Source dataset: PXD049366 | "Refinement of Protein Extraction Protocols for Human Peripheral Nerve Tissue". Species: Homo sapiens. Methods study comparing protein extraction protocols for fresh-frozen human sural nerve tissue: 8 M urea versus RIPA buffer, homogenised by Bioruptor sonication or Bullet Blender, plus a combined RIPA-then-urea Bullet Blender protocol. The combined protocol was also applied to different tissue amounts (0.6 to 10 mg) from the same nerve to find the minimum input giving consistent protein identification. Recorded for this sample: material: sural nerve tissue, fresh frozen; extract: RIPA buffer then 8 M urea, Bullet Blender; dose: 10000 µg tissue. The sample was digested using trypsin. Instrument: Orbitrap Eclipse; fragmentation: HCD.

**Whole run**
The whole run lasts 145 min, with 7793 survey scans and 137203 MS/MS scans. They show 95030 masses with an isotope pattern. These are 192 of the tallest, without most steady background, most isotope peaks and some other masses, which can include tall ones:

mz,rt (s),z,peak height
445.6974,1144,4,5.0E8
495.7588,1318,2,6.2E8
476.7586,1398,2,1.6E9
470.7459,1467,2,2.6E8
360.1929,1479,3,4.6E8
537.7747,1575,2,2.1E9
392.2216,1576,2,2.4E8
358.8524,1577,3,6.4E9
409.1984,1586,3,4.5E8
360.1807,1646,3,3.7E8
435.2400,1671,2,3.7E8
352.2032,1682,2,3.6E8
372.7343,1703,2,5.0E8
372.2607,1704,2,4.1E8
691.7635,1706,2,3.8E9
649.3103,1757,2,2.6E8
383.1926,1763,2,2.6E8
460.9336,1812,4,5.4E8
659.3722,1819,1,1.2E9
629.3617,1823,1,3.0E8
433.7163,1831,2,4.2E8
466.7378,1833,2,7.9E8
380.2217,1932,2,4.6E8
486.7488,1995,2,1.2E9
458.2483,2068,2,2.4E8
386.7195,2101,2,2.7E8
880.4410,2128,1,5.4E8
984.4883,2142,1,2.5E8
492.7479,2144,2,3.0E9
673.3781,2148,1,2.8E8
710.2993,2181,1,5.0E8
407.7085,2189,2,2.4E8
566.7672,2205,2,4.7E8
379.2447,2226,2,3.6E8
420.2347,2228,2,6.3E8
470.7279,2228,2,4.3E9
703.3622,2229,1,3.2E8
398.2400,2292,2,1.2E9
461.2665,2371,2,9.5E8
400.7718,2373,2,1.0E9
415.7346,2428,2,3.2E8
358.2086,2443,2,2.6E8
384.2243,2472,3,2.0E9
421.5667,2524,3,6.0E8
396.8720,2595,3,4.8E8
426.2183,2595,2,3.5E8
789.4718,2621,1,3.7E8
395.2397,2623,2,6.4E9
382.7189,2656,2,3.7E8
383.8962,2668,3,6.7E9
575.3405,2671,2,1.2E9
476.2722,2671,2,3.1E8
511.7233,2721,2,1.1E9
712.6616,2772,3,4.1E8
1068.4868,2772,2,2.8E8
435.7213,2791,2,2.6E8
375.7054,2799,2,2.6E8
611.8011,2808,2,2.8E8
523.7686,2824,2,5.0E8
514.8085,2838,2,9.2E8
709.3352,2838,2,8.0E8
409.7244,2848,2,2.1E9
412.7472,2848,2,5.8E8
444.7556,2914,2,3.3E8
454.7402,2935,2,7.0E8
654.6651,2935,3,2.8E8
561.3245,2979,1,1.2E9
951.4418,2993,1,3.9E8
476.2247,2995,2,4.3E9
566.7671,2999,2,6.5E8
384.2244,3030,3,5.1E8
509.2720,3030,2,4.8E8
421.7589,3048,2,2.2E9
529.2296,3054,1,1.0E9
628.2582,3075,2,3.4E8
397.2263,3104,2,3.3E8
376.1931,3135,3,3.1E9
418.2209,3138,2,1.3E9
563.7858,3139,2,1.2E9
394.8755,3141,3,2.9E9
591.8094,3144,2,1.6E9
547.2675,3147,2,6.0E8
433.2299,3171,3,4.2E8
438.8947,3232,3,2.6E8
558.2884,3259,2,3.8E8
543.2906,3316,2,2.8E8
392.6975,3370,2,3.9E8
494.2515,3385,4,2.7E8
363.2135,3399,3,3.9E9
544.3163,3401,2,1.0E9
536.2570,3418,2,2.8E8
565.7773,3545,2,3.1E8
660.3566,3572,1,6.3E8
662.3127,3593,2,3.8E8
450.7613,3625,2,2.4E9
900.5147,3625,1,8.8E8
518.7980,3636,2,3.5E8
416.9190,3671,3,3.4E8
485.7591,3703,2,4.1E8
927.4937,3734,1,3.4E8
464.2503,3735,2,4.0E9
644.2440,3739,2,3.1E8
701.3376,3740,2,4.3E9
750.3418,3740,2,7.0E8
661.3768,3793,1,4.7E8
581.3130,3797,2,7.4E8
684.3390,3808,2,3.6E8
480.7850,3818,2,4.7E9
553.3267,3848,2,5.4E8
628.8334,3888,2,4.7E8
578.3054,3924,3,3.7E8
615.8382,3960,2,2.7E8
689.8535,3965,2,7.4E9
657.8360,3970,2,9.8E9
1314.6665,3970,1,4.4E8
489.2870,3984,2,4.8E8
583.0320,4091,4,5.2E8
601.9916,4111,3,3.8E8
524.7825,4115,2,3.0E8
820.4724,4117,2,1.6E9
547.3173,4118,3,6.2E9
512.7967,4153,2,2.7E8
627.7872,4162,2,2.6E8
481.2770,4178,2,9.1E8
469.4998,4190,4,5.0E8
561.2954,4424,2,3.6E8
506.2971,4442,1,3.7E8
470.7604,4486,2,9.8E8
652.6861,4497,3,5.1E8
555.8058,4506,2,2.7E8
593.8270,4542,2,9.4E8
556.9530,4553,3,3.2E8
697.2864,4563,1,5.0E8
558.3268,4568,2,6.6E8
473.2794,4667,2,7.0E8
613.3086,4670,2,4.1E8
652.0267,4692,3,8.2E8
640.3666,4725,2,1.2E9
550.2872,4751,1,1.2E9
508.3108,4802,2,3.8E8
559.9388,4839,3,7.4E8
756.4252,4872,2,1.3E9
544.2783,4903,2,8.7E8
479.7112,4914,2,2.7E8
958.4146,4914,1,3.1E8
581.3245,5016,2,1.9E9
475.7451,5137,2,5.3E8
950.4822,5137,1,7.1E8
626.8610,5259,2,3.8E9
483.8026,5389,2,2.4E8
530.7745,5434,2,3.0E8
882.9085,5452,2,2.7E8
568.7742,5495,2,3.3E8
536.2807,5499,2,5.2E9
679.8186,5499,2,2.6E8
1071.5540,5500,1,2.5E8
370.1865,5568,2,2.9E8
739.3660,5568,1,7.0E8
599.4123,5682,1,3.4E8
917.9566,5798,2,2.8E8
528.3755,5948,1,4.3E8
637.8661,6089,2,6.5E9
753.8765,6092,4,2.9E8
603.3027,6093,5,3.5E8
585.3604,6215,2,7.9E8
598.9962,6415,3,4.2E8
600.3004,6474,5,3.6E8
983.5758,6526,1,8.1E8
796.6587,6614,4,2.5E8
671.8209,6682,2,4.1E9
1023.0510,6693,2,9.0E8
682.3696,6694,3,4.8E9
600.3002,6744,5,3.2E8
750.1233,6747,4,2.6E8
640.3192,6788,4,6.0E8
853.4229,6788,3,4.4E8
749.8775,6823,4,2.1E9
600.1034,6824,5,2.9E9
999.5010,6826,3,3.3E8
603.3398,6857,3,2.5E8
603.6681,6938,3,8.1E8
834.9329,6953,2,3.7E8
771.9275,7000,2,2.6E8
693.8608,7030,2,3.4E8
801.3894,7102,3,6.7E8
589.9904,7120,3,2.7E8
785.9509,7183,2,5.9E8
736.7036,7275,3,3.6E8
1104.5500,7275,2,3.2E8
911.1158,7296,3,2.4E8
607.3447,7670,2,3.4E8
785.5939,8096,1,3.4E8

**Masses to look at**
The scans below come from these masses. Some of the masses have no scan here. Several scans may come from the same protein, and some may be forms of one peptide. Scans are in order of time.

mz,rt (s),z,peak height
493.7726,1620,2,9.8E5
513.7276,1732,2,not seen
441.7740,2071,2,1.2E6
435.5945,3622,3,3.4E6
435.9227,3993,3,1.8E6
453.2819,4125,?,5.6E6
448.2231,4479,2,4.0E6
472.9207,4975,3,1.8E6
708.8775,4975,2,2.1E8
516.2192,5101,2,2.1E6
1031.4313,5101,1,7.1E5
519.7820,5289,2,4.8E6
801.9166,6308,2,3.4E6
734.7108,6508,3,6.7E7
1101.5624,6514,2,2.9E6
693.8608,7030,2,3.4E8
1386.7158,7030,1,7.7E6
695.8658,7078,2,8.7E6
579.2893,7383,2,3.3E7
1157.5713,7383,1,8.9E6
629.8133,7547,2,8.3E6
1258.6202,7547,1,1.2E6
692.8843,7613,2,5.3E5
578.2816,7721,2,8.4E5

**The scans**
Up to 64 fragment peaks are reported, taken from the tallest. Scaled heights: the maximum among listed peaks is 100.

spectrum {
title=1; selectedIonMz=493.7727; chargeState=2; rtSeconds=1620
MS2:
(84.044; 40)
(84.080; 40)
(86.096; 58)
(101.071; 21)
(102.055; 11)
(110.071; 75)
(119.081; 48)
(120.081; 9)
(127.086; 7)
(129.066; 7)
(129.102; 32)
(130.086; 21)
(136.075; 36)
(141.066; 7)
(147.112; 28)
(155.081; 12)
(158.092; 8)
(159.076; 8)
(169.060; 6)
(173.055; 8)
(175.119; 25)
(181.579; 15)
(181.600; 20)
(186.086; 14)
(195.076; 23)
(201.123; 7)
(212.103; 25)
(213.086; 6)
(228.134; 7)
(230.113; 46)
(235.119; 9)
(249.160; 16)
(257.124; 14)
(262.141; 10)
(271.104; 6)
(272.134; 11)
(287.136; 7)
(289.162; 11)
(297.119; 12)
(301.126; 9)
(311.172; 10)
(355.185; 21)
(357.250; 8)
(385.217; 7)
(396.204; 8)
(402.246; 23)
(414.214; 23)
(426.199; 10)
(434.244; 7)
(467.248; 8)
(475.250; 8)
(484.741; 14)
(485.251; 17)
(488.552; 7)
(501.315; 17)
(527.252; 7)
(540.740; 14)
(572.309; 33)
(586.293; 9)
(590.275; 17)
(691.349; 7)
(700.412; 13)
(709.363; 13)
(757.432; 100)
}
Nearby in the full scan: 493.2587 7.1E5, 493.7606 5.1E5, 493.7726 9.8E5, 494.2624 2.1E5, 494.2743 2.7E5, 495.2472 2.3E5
Ion assignments: 175.119 y1 | 289.162 y2 | 402.246 y3 | 501.315 y4 | 700.412 y6 | 757.432 y7 | 230.113 b2 | 287.136 b3 | 158.092 y1-NH3 | 272.134 y2-NH3 | 385.217 y3-NH3 | 212.103 b2-H2O | 213.086 b2-NH3 | 257.124 int GQA | 84.044 immonium Q-NH3 | 86.096 immonium L/I | 101.071 immonium Q
Shortlist:
1. TQGQAVLNR, 0.99

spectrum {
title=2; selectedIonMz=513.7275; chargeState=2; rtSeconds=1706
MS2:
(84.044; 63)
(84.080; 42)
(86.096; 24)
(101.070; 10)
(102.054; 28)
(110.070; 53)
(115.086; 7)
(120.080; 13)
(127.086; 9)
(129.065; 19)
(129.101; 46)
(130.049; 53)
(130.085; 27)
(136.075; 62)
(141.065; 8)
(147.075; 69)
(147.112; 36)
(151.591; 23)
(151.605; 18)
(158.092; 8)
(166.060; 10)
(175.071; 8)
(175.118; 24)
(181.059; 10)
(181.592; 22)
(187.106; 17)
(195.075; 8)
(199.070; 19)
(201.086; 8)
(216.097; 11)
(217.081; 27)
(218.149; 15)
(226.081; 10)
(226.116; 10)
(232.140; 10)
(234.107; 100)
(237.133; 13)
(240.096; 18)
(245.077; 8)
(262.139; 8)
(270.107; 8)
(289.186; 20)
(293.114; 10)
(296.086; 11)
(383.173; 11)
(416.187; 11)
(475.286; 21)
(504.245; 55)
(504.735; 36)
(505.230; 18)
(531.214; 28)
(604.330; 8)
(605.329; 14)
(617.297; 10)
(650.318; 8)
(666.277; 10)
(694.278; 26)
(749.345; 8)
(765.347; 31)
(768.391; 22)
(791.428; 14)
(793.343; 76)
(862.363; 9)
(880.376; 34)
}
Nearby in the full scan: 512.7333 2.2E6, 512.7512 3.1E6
Ion assignments: 147.075 y1 | 234.107 y2 | 416.187 b4 | 531.214 b5 | 694.278 b6 | 793.343 b7 | 880.376 b8 | 129.065 y1-H2O | 130.049 y1-NH3 | 216.097 y2-H2O | 217.081 y2-NH3 | 862.363 b8-H2O | 175.071 a2 | 666.277 a6 | 765.347 a7 | 84.044 immonium Q-NH3 | 101.070 immonium Q | 136.075 immonium Y
Shortlist:
1. DSGRDYVSQ, 0.99

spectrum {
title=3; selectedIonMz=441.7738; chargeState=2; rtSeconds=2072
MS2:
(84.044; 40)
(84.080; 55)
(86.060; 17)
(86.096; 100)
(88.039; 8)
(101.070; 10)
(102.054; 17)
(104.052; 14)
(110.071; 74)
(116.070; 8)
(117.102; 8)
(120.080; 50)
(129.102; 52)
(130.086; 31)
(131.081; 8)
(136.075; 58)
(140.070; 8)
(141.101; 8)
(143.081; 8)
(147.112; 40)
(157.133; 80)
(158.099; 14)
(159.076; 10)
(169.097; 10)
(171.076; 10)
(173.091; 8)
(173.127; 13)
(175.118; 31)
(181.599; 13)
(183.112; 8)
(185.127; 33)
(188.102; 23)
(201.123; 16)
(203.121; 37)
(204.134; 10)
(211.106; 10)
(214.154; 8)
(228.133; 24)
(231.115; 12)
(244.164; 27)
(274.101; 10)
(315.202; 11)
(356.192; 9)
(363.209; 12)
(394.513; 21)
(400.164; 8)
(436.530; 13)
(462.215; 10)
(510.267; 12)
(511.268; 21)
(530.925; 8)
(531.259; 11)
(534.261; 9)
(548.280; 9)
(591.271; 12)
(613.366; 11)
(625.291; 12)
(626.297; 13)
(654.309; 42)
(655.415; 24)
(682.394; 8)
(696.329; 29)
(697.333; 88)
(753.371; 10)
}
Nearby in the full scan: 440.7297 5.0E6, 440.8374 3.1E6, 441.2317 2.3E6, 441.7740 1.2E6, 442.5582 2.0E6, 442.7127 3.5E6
Ion assignments: 147.112 y1 | 244.164 y2 | 315.202 y3 | 655.415 y6 | 228.133 b2 | 356.192 b3 | 129.102 y1-H2O | 130.086 y1-NH3 | 211.106 b2-NH3 | 84.044 immonium Q-NH3 | 84.080 immonium K-NH3 | 86.096 immonium L/I | 101.070 immonium Q
Shortlist:
1. VQQIVAPK, 0.95

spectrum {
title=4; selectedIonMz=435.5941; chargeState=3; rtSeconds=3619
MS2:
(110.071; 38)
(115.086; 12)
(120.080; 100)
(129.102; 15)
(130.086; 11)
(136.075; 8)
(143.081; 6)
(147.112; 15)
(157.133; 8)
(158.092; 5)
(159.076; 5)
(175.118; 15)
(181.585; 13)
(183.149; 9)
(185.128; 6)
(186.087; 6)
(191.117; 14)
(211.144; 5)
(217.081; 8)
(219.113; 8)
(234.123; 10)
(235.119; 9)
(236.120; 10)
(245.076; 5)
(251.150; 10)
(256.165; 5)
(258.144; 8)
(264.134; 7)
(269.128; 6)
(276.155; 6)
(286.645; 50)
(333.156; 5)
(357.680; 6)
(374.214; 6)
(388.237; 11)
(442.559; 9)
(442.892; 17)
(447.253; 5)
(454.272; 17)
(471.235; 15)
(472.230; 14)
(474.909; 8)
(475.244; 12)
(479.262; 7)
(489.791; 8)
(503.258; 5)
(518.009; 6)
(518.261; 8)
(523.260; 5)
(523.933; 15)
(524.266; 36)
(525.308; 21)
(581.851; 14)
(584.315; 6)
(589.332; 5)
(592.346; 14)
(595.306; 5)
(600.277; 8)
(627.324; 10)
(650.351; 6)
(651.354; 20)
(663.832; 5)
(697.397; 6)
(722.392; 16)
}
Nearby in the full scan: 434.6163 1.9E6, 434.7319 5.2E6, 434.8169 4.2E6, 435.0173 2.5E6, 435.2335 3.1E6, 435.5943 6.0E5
Ion assignments: 147.112 y1 | 447.253 y4 | 584.315 y5 | 697.397 y6 | 454.272 y8^2+ | 489.791 y9^2+ | 525.308 y10^2+ | 581.851 y11^2+ | 388.237 y11^3+ | 143.081 b2 | 256.165 b3 | 129.102 y1-H2O | 130.086 y1-NH3 | 115.086 a2 | 110.071 immonium H
Shortlist:
1. AAIAAPILHVNSK, 0.99
Probably co-isolated: IHIDLPNEQAR, 3+, precursor 435.90. Ions: 175.118 y1 | 251.150 b2 | 374.214 y3 | 479.262 b4 | 503.258 y4 | 592.346 b5

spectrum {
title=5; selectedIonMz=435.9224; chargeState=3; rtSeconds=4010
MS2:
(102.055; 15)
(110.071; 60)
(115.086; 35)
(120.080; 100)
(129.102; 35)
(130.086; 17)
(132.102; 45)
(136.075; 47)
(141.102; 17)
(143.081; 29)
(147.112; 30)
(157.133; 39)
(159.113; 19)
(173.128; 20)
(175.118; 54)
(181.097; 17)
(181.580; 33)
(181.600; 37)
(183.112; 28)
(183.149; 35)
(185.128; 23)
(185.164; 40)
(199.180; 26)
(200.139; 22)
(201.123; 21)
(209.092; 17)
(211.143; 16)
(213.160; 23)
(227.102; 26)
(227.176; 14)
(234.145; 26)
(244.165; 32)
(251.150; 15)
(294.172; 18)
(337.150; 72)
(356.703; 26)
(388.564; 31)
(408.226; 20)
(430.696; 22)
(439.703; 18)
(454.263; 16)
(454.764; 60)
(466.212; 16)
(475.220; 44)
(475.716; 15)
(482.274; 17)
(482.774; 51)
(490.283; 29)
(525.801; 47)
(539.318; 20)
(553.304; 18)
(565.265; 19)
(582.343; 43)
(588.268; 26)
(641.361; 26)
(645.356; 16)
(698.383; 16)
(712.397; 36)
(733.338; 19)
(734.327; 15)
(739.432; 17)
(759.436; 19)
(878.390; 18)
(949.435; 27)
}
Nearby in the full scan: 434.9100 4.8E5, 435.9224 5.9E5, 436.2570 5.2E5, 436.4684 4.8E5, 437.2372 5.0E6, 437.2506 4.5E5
Relative to scan 4, this peptide measures about 0.98 Da heavier. Recurring here: scan 4's b2 and y1. Moved by the same mass, divided by the ion's charge: that scan's y6 to 698.383, y8^2+ to 454.764, y9^2+ to 490.283, y10^2+ to 525.801, y11^2+ to 582.343.
Ion assignments: 147.112 y1 | 234.145 y2 | 698.383 y6 | 454.764 y8^2+ | 490.283 y9^2+ | 525.801 y10^2+ | 582.343 y11^2+ | 388.564 y11^3+ | 143.081 b2 | 129.102 y1-H2O | 130.086 y1-NH3 | 115.086 a2 | 110.071 immonium H
Shortlist:
1. AAIAAPILHVN[Deamidated]SK, 0.90

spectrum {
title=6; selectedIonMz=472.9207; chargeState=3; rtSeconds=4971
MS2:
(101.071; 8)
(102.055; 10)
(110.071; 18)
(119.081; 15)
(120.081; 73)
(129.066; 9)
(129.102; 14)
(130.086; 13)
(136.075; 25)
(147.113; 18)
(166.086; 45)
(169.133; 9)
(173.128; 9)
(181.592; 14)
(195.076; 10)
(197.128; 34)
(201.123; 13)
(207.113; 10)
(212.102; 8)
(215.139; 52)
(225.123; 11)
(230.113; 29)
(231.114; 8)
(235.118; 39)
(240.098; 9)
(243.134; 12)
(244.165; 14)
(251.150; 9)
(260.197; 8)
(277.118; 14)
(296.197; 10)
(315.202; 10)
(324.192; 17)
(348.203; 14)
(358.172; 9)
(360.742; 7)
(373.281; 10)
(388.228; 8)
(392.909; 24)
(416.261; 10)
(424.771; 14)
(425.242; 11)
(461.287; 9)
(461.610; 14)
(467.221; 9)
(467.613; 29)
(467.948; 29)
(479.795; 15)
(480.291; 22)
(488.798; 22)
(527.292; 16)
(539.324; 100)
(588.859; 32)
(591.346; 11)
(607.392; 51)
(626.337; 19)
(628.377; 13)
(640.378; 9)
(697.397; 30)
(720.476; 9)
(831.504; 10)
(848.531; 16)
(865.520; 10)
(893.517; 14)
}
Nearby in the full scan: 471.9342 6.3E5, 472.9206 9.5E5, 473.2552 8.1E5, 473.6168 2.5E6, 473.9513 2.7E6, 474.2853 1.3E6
Ion assignments: 166.086 y1 | 527.292 b4 | 640.378 b5 | 697.397 b6 | 893.517 b8 | 626.337 b11^2+ | 277.118 y2-H2O | 865.520 a8 | 101.071 immonium Q | 102.055 immonium E | 120.081 immonium F
Shortlist:
1. LREQLGPVTQEF, 0.85
2. another sequence or form, 0.15

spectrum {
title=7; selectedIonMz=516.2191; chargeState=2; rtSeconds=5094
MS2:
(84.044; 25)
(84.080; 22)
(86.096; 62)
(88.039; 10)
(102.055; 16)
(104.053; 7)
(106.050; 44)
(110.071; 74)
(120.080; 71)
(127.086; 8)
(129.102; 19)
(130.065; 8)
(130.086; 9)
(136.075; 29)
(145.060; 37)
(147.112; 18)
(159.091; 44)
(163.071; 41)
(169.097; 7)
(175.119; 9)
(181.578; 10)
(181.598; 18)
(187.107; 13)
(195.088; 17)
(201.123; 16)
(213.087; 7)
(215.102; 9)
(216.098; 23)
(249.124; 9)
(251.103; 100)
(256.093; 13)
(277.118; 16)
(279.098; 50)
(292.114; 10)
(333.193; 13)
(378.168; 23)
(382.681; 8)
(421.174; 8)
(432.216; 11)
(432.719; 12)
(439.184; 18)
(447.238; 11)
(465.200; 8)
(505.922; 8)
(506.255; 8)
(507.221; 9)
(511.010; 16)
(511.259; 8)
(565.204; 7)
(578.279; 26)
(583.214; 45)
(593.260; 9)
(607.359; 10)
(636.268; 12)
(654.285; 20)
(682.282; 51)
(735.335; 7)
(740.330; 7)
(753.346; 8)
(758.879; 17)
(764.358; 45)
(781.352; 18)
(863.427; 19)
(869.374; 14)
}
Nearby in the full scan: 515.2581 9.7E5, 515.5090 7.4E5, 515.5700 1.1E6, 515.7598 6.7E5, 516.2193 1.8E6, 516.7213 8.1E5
Ion assignments: 106.050 y1 | 163.071 y2 | 292.114 y3 | 439.184 y4 | 654.285 y6 | 753.346 y7 | 279.098 b2 | 378.168 b3 | 465.200 b4 | 593.260 b5 | 740.330 b6 | 869.374 b7 | 145.060 y2-H2O | 421.174 y4-H2O | 636.268 y6-H2O | 735.335 y7-H2O | 88.039 a1 | 251.103 a2 | 507.221 parent-H2O^2+ | 84.044 immonium E-H2O | 102.055 immonium E | 120.080 immonium F | 136.075 immonium Y
Shortlist:
1. DYVSQFEGS, 0.99

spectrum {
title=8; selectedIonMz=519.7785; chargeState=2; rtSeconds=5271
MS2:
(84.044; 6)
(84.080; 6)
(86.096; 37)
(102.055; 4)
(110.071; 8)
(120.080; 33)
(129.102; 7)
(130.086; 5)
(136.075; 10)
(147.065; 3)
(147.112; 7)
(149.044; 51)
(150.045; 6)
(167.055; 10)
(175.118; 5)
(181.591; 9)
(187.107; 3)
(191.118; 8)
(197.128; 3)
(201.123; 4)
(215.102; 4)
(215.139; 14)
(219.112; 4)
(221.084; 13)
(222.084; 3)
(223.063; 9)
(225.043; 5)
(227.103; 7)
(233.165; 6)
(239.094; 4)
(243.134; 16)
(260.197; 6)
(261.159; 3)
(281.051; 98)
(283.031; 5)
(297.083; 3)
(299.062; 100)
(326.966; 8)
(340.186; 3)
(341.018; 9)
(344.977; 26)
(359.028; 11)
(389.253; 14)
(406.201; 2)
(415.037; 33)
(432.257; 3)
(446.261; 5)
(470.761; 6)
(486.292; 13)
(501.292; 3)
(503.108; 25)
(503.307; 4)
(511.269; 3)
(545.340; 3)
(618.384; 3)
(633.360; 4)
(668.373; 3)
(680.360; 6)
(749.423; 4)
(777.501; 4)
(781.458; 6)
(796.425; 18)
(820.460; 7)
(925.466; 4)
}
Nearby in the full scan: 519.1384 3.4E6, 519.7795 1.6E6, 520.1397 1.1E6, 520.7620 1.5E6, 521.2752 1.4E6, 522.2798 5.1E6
Ion assignments: 147.112 y1 | 260.197 y2 | 486.292 y4 | 633.360 y5 | 796.425 y6 | 925.466 y7 | 243.134 b2 | 406.201 b3 | 129.102 y1-H2O | 130.086 y1-NH3 | 215.139 a2 | 511.269 parent-NH3^2+ | 340.186 int PEL | 84.044 immonium E-H2O | 84.080 immonium K-NH3 | 86.096 immonium L/I | 102.055 immonium E | 120.080 immonium F | 136.075 immonium Y
Shortlist:
1. LEYFPELK, 0.90

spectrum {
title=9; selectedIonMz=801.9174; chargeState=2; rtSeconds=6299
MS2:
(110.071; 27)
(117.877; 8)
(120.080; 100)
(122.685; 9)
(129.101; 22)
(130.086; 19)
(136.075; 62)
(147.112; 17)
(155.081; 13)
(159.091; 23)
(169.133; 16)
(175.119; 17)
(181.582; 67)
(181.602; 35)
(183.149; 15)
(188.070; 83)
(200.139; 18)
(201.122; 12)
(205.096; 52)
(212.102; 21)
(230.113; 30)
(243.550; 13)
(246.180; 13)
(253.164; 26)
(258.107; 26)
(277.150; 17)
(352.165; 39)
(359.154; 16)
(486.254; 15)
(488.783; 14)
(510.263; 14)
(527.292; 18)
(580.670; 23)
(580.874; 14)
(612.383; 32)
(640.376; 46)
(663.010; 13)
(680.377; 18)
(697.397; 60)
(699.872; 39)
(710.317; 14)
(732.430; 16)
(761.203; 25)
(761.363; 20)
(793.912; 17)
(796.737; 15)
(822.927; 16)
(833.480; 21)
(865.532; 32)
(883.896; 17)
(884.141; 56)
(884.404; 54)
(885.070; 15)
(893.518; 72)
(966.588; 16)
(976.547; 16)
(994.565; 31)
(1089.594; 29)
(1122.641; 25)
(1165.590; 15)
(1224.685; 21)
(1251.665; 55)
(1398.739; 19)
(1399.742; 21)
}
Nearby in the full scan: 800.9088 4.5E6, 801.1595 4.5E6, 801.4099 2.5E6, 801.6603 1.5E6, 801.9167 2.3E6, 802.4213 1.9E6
Against scan 6, the neutral mass is about 186.08 Da heavier. Recurring here: scan 6's b4, b5, b6 and b8. Moved by the same mass: scan 6's y1 to 352.165 (y2 here).
Ion assignments: 205.096 y1 | 352.165 y2 | 710.317 y5 | 527.292 b4 | 640.376 b5 | 697.397 b6 | 893.518 b8 | 994.565 b9 | 1251.665 b11 | 1398.739 b12 | 699.872 b12^2+ | 253.164 b2-NH3 | 510.263 b4-NH3 | 680.377 b6-NH3 | 976.547 b9-H2O | 488.783 b9-H2O^2+ | 612.383 a5 | 359.154 int TQE | 120.080 immonium F | 159.091 immonium W | 1399.742 b12 isotope
Shortlist:
1. LREQLGPVTQEFW, 0.99

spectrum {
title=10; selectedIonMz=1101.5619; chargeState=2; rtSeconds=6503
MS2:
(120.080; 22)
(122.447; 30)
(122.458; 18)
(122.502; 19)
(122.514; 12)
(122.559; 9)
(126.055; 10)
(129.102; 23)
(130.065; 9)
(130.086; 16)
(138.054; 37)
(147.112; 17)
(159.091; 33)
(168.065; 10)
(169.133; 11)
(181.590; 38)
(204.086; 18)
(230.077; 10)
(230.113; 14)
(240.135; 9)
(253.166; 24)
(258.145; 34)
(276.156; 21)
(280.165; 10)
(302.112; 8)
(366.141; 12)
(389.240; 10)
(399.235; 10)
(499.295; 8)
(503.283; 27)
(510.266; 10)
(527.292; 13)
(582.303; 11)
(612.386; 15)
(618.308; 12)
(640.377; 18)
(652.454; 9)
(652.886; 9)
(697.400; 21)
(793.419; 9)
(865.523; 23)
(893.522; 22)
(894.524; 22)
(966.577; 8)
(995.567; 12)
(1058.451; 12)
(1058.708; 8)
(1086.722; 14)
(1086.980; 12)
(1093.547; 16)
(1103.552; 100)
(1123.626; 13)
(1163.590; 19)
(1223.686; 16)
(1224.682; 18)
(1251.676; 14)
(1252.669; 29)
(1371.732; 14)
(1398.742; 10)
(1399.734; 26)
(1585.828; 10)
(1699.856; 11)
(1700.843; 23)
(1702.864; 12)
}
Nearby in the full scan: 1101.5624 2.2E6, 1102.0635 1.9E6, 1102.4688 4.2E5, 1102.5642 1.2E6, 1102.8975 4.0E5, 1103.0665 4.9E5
Relative to scan 9, this peptide measures about 599.29 Da heavier. Recurring here: scan 9's b4, b5, b6, b8, b11 and b12.
Ion assignments: 147.112 y1 | 276.156 y2 | 389.240 y3 | 503.283 y4 | 618.308 y5 | 399.235 b3 | 527.292 b4 | 640.377 b5 | 697.400 b6 | 893.522 b8 | 1251.676 b11 | 1398.742 b12 | 1699.856 b14 | 129.102 y1-H2O | 130.086 y1-NH3 | 258.145 y2-H2O | 253.166 b2-NH3 | 510.266 b4-NH3 | 499.295 a4 | 612.386 a5 | 865.523 a8 | 120.080 immonium F | 159.091 immonium W | 894.524 b8 isotope
Shortlist:
1. LREQLGPVTQEFWDNLEK, 0.99

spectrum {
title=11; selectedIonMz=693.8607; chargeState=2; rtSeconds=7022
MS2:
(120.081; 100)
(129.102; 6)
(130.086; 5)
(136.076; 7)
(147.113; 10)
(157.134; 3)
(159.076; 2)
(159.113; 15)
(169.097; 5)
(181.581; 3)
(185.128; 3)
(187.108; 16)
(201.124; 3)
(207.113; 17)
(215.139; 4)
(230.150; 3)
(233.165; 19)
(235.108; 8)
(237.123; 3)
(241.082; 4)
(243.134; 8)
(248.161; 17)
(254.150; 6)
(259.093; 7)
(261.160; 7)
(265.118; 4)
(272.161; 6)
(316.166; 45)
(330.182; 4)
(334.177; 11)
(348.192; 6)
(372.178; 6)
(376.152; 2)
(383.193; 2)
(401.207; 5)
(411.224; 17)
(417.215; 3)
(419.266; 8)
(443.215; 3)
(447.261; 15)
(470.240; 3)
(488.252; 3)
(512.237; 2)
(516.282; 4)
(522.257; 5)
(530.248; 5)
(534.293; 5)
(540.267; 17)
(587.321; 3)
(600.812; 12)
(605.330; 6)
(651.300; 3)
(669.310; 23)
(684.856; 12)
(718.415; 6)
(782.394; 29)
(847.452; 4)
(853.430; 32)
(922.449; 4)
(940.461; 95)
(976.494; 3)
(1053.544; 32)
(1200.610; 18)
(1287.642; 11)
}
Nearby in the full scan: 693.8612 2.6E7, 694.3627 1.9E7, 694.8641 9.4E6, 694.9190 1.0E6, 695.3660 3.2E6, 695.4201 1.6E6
Ion assignments: 147.113 y1 | 248.161 y2 | 411.224 y3 | 540.267 y4 | 669.310 y5 | 782.394 y6 | 853.430 y7 | 940.461 y8 | 1053.544 y9 | 1200.610 y10 | 600.812 y10^2+ | 1287.642 y11 | 187.108 b2 | 334.177 b3 | 447.261 b4 | 534.293 b5 | 605.330 b6 | 718.415 b7 | 847.452 b8 | 976.494 b9 | 129.102 y1-H2O | 130.086 y1-NH3 | 230.150 y2-H2O | 522.257 y4-H2O | 651.300 y5-H2O | 922.449 y8-H2O | 169.097 b2-H2O | 316.166 b3-H2O | 516.282 b5-H2O | 587.321 b6-H2O | 159.113 a2 | 419.266 a4 | 684.856 parent-H2O^2+ | 157.134 int AL-CO | 159.076 int SA | 185.128 int AL | 201.124 int LS | 207.113 int SF-CO | 215.139 int LE-CO | 233.165 int FL-CO | 235.108 int SF | 237.123 int YT-CO | 241.082 int EE-H2O | 243.134 int LE | 254.150 int LSA-H2O | 259.093 int EE | 261.160 int FL | 265.118 int YT | 272.161 int LSA | 330.182 int SFL-H2O | 348.192 int SFL | 372.178 int LEE | 443.215 int ALEE | 120.081 immonium F | 136.076 immonium Y
Shortlist:
1. VSFLSALEEYTK, 0.99

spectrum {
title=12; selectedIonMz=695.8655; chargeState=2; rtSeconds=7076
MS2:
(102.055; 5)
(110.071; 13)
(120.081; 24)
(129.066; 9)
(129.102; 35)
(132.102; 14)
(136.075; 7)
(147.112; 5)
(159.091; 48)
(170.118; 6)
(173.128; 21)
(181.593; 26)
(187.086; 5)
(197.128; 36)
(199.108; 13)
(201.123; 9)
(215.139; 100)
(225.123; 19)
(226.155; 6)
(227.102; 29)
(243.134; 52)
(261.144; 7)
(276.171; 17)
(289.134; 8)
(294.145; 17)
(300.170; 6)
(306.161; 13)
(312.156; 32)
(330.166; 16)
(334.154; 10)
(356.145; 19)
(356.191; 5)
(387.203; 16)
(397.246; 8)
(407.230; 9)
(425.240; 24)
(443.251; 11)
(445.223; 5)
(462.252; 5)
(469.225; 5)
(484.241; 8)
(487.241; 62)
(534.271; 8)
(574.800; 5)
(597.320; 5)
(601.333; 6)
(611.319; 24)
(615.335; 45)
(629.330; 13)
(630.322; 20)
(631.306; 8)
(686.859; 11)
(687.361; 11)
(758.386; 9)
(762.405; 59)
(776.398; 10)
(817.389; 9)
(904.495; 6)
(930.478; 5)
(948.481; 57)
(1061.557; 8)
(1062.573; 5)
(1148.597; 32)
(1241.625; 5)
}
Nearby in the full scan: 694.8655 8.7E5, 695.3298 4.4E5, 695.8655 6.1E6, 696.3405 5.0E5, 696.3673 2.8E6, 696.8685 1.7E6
Ion assignments: 132.102 y1 | 261.144 y2 | 487.241 y4 | 615.335 y5 | 762.405 y6 | 948.481 y7 | 1061.557 y8 | 1148.597 y9 | 574.800 y9^2+ | 243.134 b2 | 330.166 b3 | 443.251 b4 | 629.330 b5 | 776.398 b6 | 904.495 b7 | 630.322 b10^2+ | 469.225 y4-H2O | 597.320 y5-H2O | 930.478 y7-H2O | 225.123 b2-H2O | 312.156 b3-H2O | 425.240 b4-H2O | 611.319 b5-H2O | 758.386 b6-H2O | 1241.625 b10-H2O | 102.055 a1 | 215.139 a2 | 601.333 a5 | 686.859 parent-H2O^2+ | 173.128 int IS-CO | 199.108 int PE-CO | 201.123 int IS | 226.155 int KP | 227.102 int PE | 276.171 int FK | 300.170 int LW | 306.161 int WF-CO | 334.154 int WF | 356.145 int PEE | 387.203 int SLW | 462.252 int WFK | 484.241 int KPEE | 534.271 int SLWF | 120.081 immonium F | 159.091 immonium W | 687.361 parent-H2O^2+ isotope
Shortlist:
1. EISLWFKPEEL, 0.99

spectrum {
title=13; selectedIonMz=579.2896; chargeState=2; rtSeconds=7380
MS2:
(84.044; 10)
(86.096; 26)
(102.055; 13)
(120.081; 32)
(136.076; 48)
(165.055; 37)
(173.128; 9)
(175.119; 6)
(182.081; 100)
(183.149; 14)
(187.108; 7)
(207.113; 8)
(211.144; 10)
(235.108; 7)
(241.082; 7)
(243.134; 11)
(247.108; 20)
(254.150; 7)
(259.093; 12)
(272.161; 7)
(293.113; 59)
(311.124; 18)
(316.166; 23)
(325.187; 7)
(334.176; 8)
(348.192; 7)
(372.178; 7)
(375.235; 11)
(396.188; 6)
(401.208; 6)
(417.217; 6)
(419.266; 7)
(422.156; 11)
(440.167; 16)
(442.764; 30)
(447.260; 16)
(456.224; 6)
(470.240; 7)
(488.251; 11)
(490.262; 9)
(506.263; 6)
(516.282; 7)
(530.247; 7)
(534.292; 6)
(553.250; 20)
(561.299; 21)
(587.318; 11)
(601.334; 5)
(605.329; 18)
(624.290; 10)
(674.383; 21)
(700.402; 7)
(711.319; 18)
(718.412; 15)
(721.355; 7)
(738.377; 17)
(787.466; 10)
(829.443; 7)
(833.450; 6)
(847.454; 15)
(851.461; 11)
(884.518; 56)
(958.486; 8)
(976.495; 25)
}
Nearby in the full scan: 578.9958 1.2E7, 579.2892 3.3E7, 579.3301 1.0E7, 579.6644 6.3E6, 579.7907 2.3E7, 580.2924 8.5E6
Relative to scan 11, the neutral mass is about 229.14 Da lighter. Recurring here: that scan's b2, b3, b4, b5, b6, b7, b8 and b9. Moved by the same mass: scan 11's y3 to 182.081 (y1 here), y4 to 311.124 (y2 here), y5 to 440.167 (y3 here), y6 to 553.250 (y4 here), y7 to 624.290 (y5 here).
Ion assignments: 182.081 y1 | 311.124 y2 | 440.167 y3 | 553.250 y4 | 624.290 y5 | 711.319 y6 | 187.108 b2 | 334.176 b3 | 447.260 b4 | 534.292 b5 | 605.329 b6 | 718.412 b7 | 847.454 b8 | 976.495 b9 | 293.113 y2-H2O | 422.156 y3-H2O | 316.166 b3-H2O | 516.282 b5-H2O | 587.318 b6-H2O | 700.402 b7-H2O | 829.443 b8-H2O | 958.486 b9-H2O | 419.266 a4 | 207.113 int SF-CO | 235.108 int SF | 241.082 int EE-H2O | 243.134 int LE | 254.150 int LSA-H2O | 259.093 int EE | 272.161 int LSA | 348.192 int SFL | 372.178 int LEE | 84.044 immonium E-H2O | 86.096 immonium L/I | 102.055 immonium E | 120.081 immonium F | 136.076 immonium Y
Shortlist:
1. VSFLSALEEY, 0.99

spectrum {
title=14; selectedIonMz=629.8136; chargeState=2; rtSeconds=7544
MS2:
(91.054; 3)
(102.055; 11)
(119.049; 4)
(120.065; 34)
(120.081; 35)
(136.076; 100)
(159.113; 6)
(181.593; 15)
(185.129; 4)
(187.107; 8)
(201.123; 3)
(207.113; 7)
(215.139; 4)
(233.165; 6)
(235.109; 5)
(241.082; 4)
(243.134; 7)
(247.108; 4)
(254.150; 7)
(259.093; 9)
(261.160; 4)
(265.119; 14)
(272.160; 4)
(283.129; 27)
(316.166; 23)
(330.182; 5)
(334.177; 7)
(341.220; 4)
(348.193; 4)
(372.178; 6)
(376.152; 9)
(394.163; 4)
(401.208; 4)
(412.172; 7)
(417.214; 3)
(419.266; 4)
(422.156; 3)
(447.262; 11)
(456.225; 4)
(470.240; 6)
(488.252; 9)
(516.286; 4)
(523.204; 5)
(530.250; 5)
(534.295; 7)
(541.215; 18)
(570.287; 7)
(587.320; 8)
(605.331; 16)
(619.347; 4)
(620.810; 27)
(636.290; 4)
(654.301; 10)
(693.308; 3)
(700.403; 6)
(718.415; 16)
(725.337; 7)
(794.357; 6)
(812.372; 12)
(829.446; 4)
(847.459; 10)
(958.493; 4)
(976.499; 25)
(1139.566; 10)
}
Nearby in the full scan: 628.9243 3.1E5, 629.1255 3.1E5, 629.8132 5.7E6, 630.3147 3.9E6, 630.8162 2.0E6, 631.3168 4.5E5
Compared with scan 13, this peptide measures about 101.05 Da heavier. Recurring here: scan 13's b2, b3, b4, b5, b6, b7, b8 and b9. Moved by the same mass: scan 13's y1 to 283.129 (y2 here), y2 to 412.172 (y3 here), y3 to 541.215 (y4 here), y4 to 654.301 (y5 here), y5 to 725.337 (y6 here).
Ion assignments: 120.065 y1 | 283.129 y2 | 412.172 y3 | 541.215 y4 | 654.301 y5 | 725.337 y6 | 812.372 y7 | 187.107 b2 | 334.177 b3 | 447.262 b4 | 534.295 b5 | 605.331 b6 | 718.415 b7 | 847.459 b8 | 976.499 b9 | 1139.566 b10 | 102.055 y1-H2O | 265.119 y2-H2O | 394.163 y3-H2O | 523.204 y4-H2O | 636.290 y5-H2O | 794.357 y7-H2O | 316.166 b3-H2O | 516.286 b5-H2O | 587.320 b6-H2O | 700.403 b7-H2O | 829.446 b8-H2O | 958.493 b9-H2O | 159.113 a2 | 419.266 a4 | 620.810 parent-H2O^2+ | 185.129 int AL | 201.123 int LS | 207.113 int SF-CO | 215.139 int LE-CO | 233.165 int FL-CO | 235.109 int SF | 241.082 int EE-H2O | 243.134 int LE | 254.150 int LSA-H2O | 259.093 int EE | 261.160 int FL | 272.160 int LSA | 330.182 int SFL-H2O | 348.193 int SFL | 372.178 int LEE | 422.156 int EEY | 120.081 immonium F | 136.076 immonium Y
Shortlist:
1. VSFLSALEEYT, 0.99

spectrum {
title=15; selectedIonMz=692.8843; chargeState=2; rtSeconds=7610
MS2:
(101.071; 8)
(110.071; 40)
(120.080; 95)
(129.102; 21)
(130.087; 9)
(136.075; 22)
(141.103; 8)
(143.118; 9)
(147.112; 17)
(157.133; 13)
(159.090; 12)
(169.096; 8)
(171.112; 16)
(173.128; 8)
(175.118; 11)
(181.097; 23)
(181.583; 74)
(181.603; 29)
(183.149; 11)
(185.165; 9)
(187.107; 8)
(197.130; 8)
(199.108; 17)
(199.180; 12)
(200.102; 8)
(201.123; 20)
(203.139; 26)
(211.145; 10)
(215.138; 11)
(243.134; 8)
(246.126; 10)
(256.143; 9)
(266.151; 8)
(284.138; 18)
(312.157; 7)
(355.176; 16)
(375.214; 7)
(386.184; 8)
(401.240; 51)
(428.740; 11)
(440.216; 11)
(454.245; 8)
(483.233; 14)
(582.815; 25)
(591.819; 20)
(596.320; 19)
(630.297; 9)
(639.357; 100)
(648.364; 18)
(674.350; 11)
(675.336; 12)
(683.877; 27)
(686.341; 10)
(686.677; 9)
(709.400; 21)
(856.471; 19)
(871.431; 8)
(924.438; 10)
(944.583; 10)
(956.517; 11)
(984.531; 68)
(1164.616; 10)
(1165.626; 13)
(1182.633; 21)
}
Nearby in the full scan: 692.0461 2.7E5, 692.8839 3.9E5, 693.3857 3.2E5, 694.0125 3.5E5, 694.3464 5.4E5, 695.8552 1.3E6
Ion assignments: 203.139 y2 | 401.240 y4 | 211.145 b2 | 596.320 b5 | 709.400 b6 | 856.471 b7 | 984.531 b8 | 1182.633 b10 | 1164.616 b10-H2O | 183.149 a2 | 683.877 parent-H2O^2+ | 355.176 int PWA | 386.184 int WAQ | 483.233 int PWAQ | 101.071 immonium Q | 120.080 immonium F | 159.090 immonium W | 1165.626 b10-H2O isotope
Shortlist:
1. LPWAQLFQPTIA, 0.99

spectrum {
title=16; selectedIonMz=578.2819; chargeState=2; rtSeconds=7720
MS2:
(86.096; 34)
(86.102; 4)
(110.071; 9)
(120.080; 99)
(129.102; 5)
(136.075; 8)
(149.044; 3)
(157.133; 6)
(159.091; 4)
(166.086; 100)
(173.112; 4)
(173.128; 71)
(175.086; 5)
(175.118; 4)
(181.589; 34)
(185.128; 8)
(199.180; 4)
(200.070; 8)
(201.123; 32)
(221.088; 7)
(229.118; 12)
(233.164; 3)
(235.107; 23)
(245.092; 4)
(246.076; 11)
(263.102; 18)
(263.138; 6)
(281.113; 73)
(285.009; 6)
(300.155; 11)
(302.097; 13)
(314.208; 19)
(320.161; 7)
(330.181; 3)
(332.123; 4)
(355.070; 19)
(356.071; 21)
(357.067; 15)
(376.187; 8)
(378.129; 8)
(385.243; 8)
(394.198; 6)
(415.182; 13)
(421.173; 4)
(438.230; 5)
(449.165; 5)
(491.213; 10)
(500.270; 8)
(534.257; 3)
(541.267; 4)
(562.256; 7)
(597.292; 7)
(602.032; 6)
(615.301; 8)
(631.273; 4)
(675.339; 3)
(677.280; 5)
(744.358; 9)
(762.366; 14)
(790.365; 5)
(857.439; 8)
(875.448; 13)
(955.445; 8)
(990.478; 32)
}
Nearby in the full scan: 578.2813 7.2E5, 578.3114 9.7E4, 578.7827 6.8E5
Ion assignments: 166.086 y1 | 281.113 y2 | 394.198 y3 | 541.267 y4 | 955.445 y8 | 201.123 b2 | 314.208 b3 | 385.243 b4 | 500.270 b5 | 615.301 b6 | 762.366 b7 | 875.448 b8 | 990.478 b9 | 263.102 y2-H2O | 376.187 y3-H2O | 597.292 b6-H2O | 744.358 b7-H2O | 857.439 b8-H2O | 173.128 a2 | 157.133 int LA-CO | 185.128 int LA | 229.118 int LD | 300.155 int LAD | 302.097 int ADD | 378.129 int DDF | 415.182 int LADD | 449.165 int ADDF | 491.213 int DDFL | 86.096 immonium L/I | 120.080 immonium F
Shortlist:
1. SILADDFLDF, 0.99

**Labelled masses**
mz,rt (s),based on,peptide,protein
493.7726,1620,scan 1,TQGQAVLNR,RNPEP
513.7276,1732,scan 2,DSGRDYVSQ,APOA1
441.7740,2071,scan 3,VQQIVAPK,RNPEP
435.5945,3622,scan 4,AAIAAPILHVNSK,GGT5
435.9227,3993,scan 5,AAIAAPILHVN[Deamidated]SK,GGT5
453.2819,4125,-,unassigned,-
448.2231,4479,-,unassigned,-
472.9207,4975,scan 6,LREQLGPVTQEF,APOA1
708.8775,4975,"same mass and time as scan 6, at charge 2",LREQLGPVTQEF,APOA1
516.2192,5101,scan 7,DYVSQFEGS,APOA1
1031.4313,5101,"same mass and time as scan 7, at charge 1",DYVSQFEGS,APOA1
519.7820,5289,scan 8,LEYFPELK,RNPEP
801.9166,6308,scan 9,LREQLGPVTQEFW,APOA1
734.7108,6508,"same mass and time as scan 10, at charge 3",LREQLGPVTQEFWDNLEK,APOA1
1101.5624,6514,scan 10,LREQLGPVTQEFWDNLEK,APOA1
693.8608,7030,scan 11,VSFLSALEEYTK,APOA1
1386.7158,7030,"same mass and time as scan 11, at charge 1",VSFLSALEEYTK,APOA1
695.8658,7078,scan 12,EISLWFKPEEL,NME2
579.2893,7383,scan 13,VSFLSALEEY,APOA1
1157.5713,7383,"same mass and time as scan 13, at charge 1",VSFLSALEEY,APOA1
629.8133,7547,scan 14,VSFLSALEEYT,APOA1
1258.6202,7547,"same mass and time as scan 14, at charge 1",VSFLSALEEYT,APOA1
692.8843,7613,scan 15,LPWAQLFQPTIA,GGT5
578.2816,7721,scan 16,SILADDFLDF,RNPEP

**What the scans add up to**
- Scans 1, 3, 8 and 16: 4 peptides of Aminopeptidase B (RNPEP, Q9H4A4). These scans cover residues 168-176, 449-458, 460-467 and 641-648 of its 650 residues.
- Scans 2, 6, 7, 9, 10, 11, 13 and 14: 8 peptides of Apolipoprotein A-I (APOA1, P02647). These scans cover residues 48-60, 84-101 and 251-262 of its 267 residues.
- Scans 4, 5 and 15: 2 peptides of Glutathione hydrolase 5 proenzyme (GGT5, P36269). These scans cover residues 157-168 and 515-527 of its 586 residues.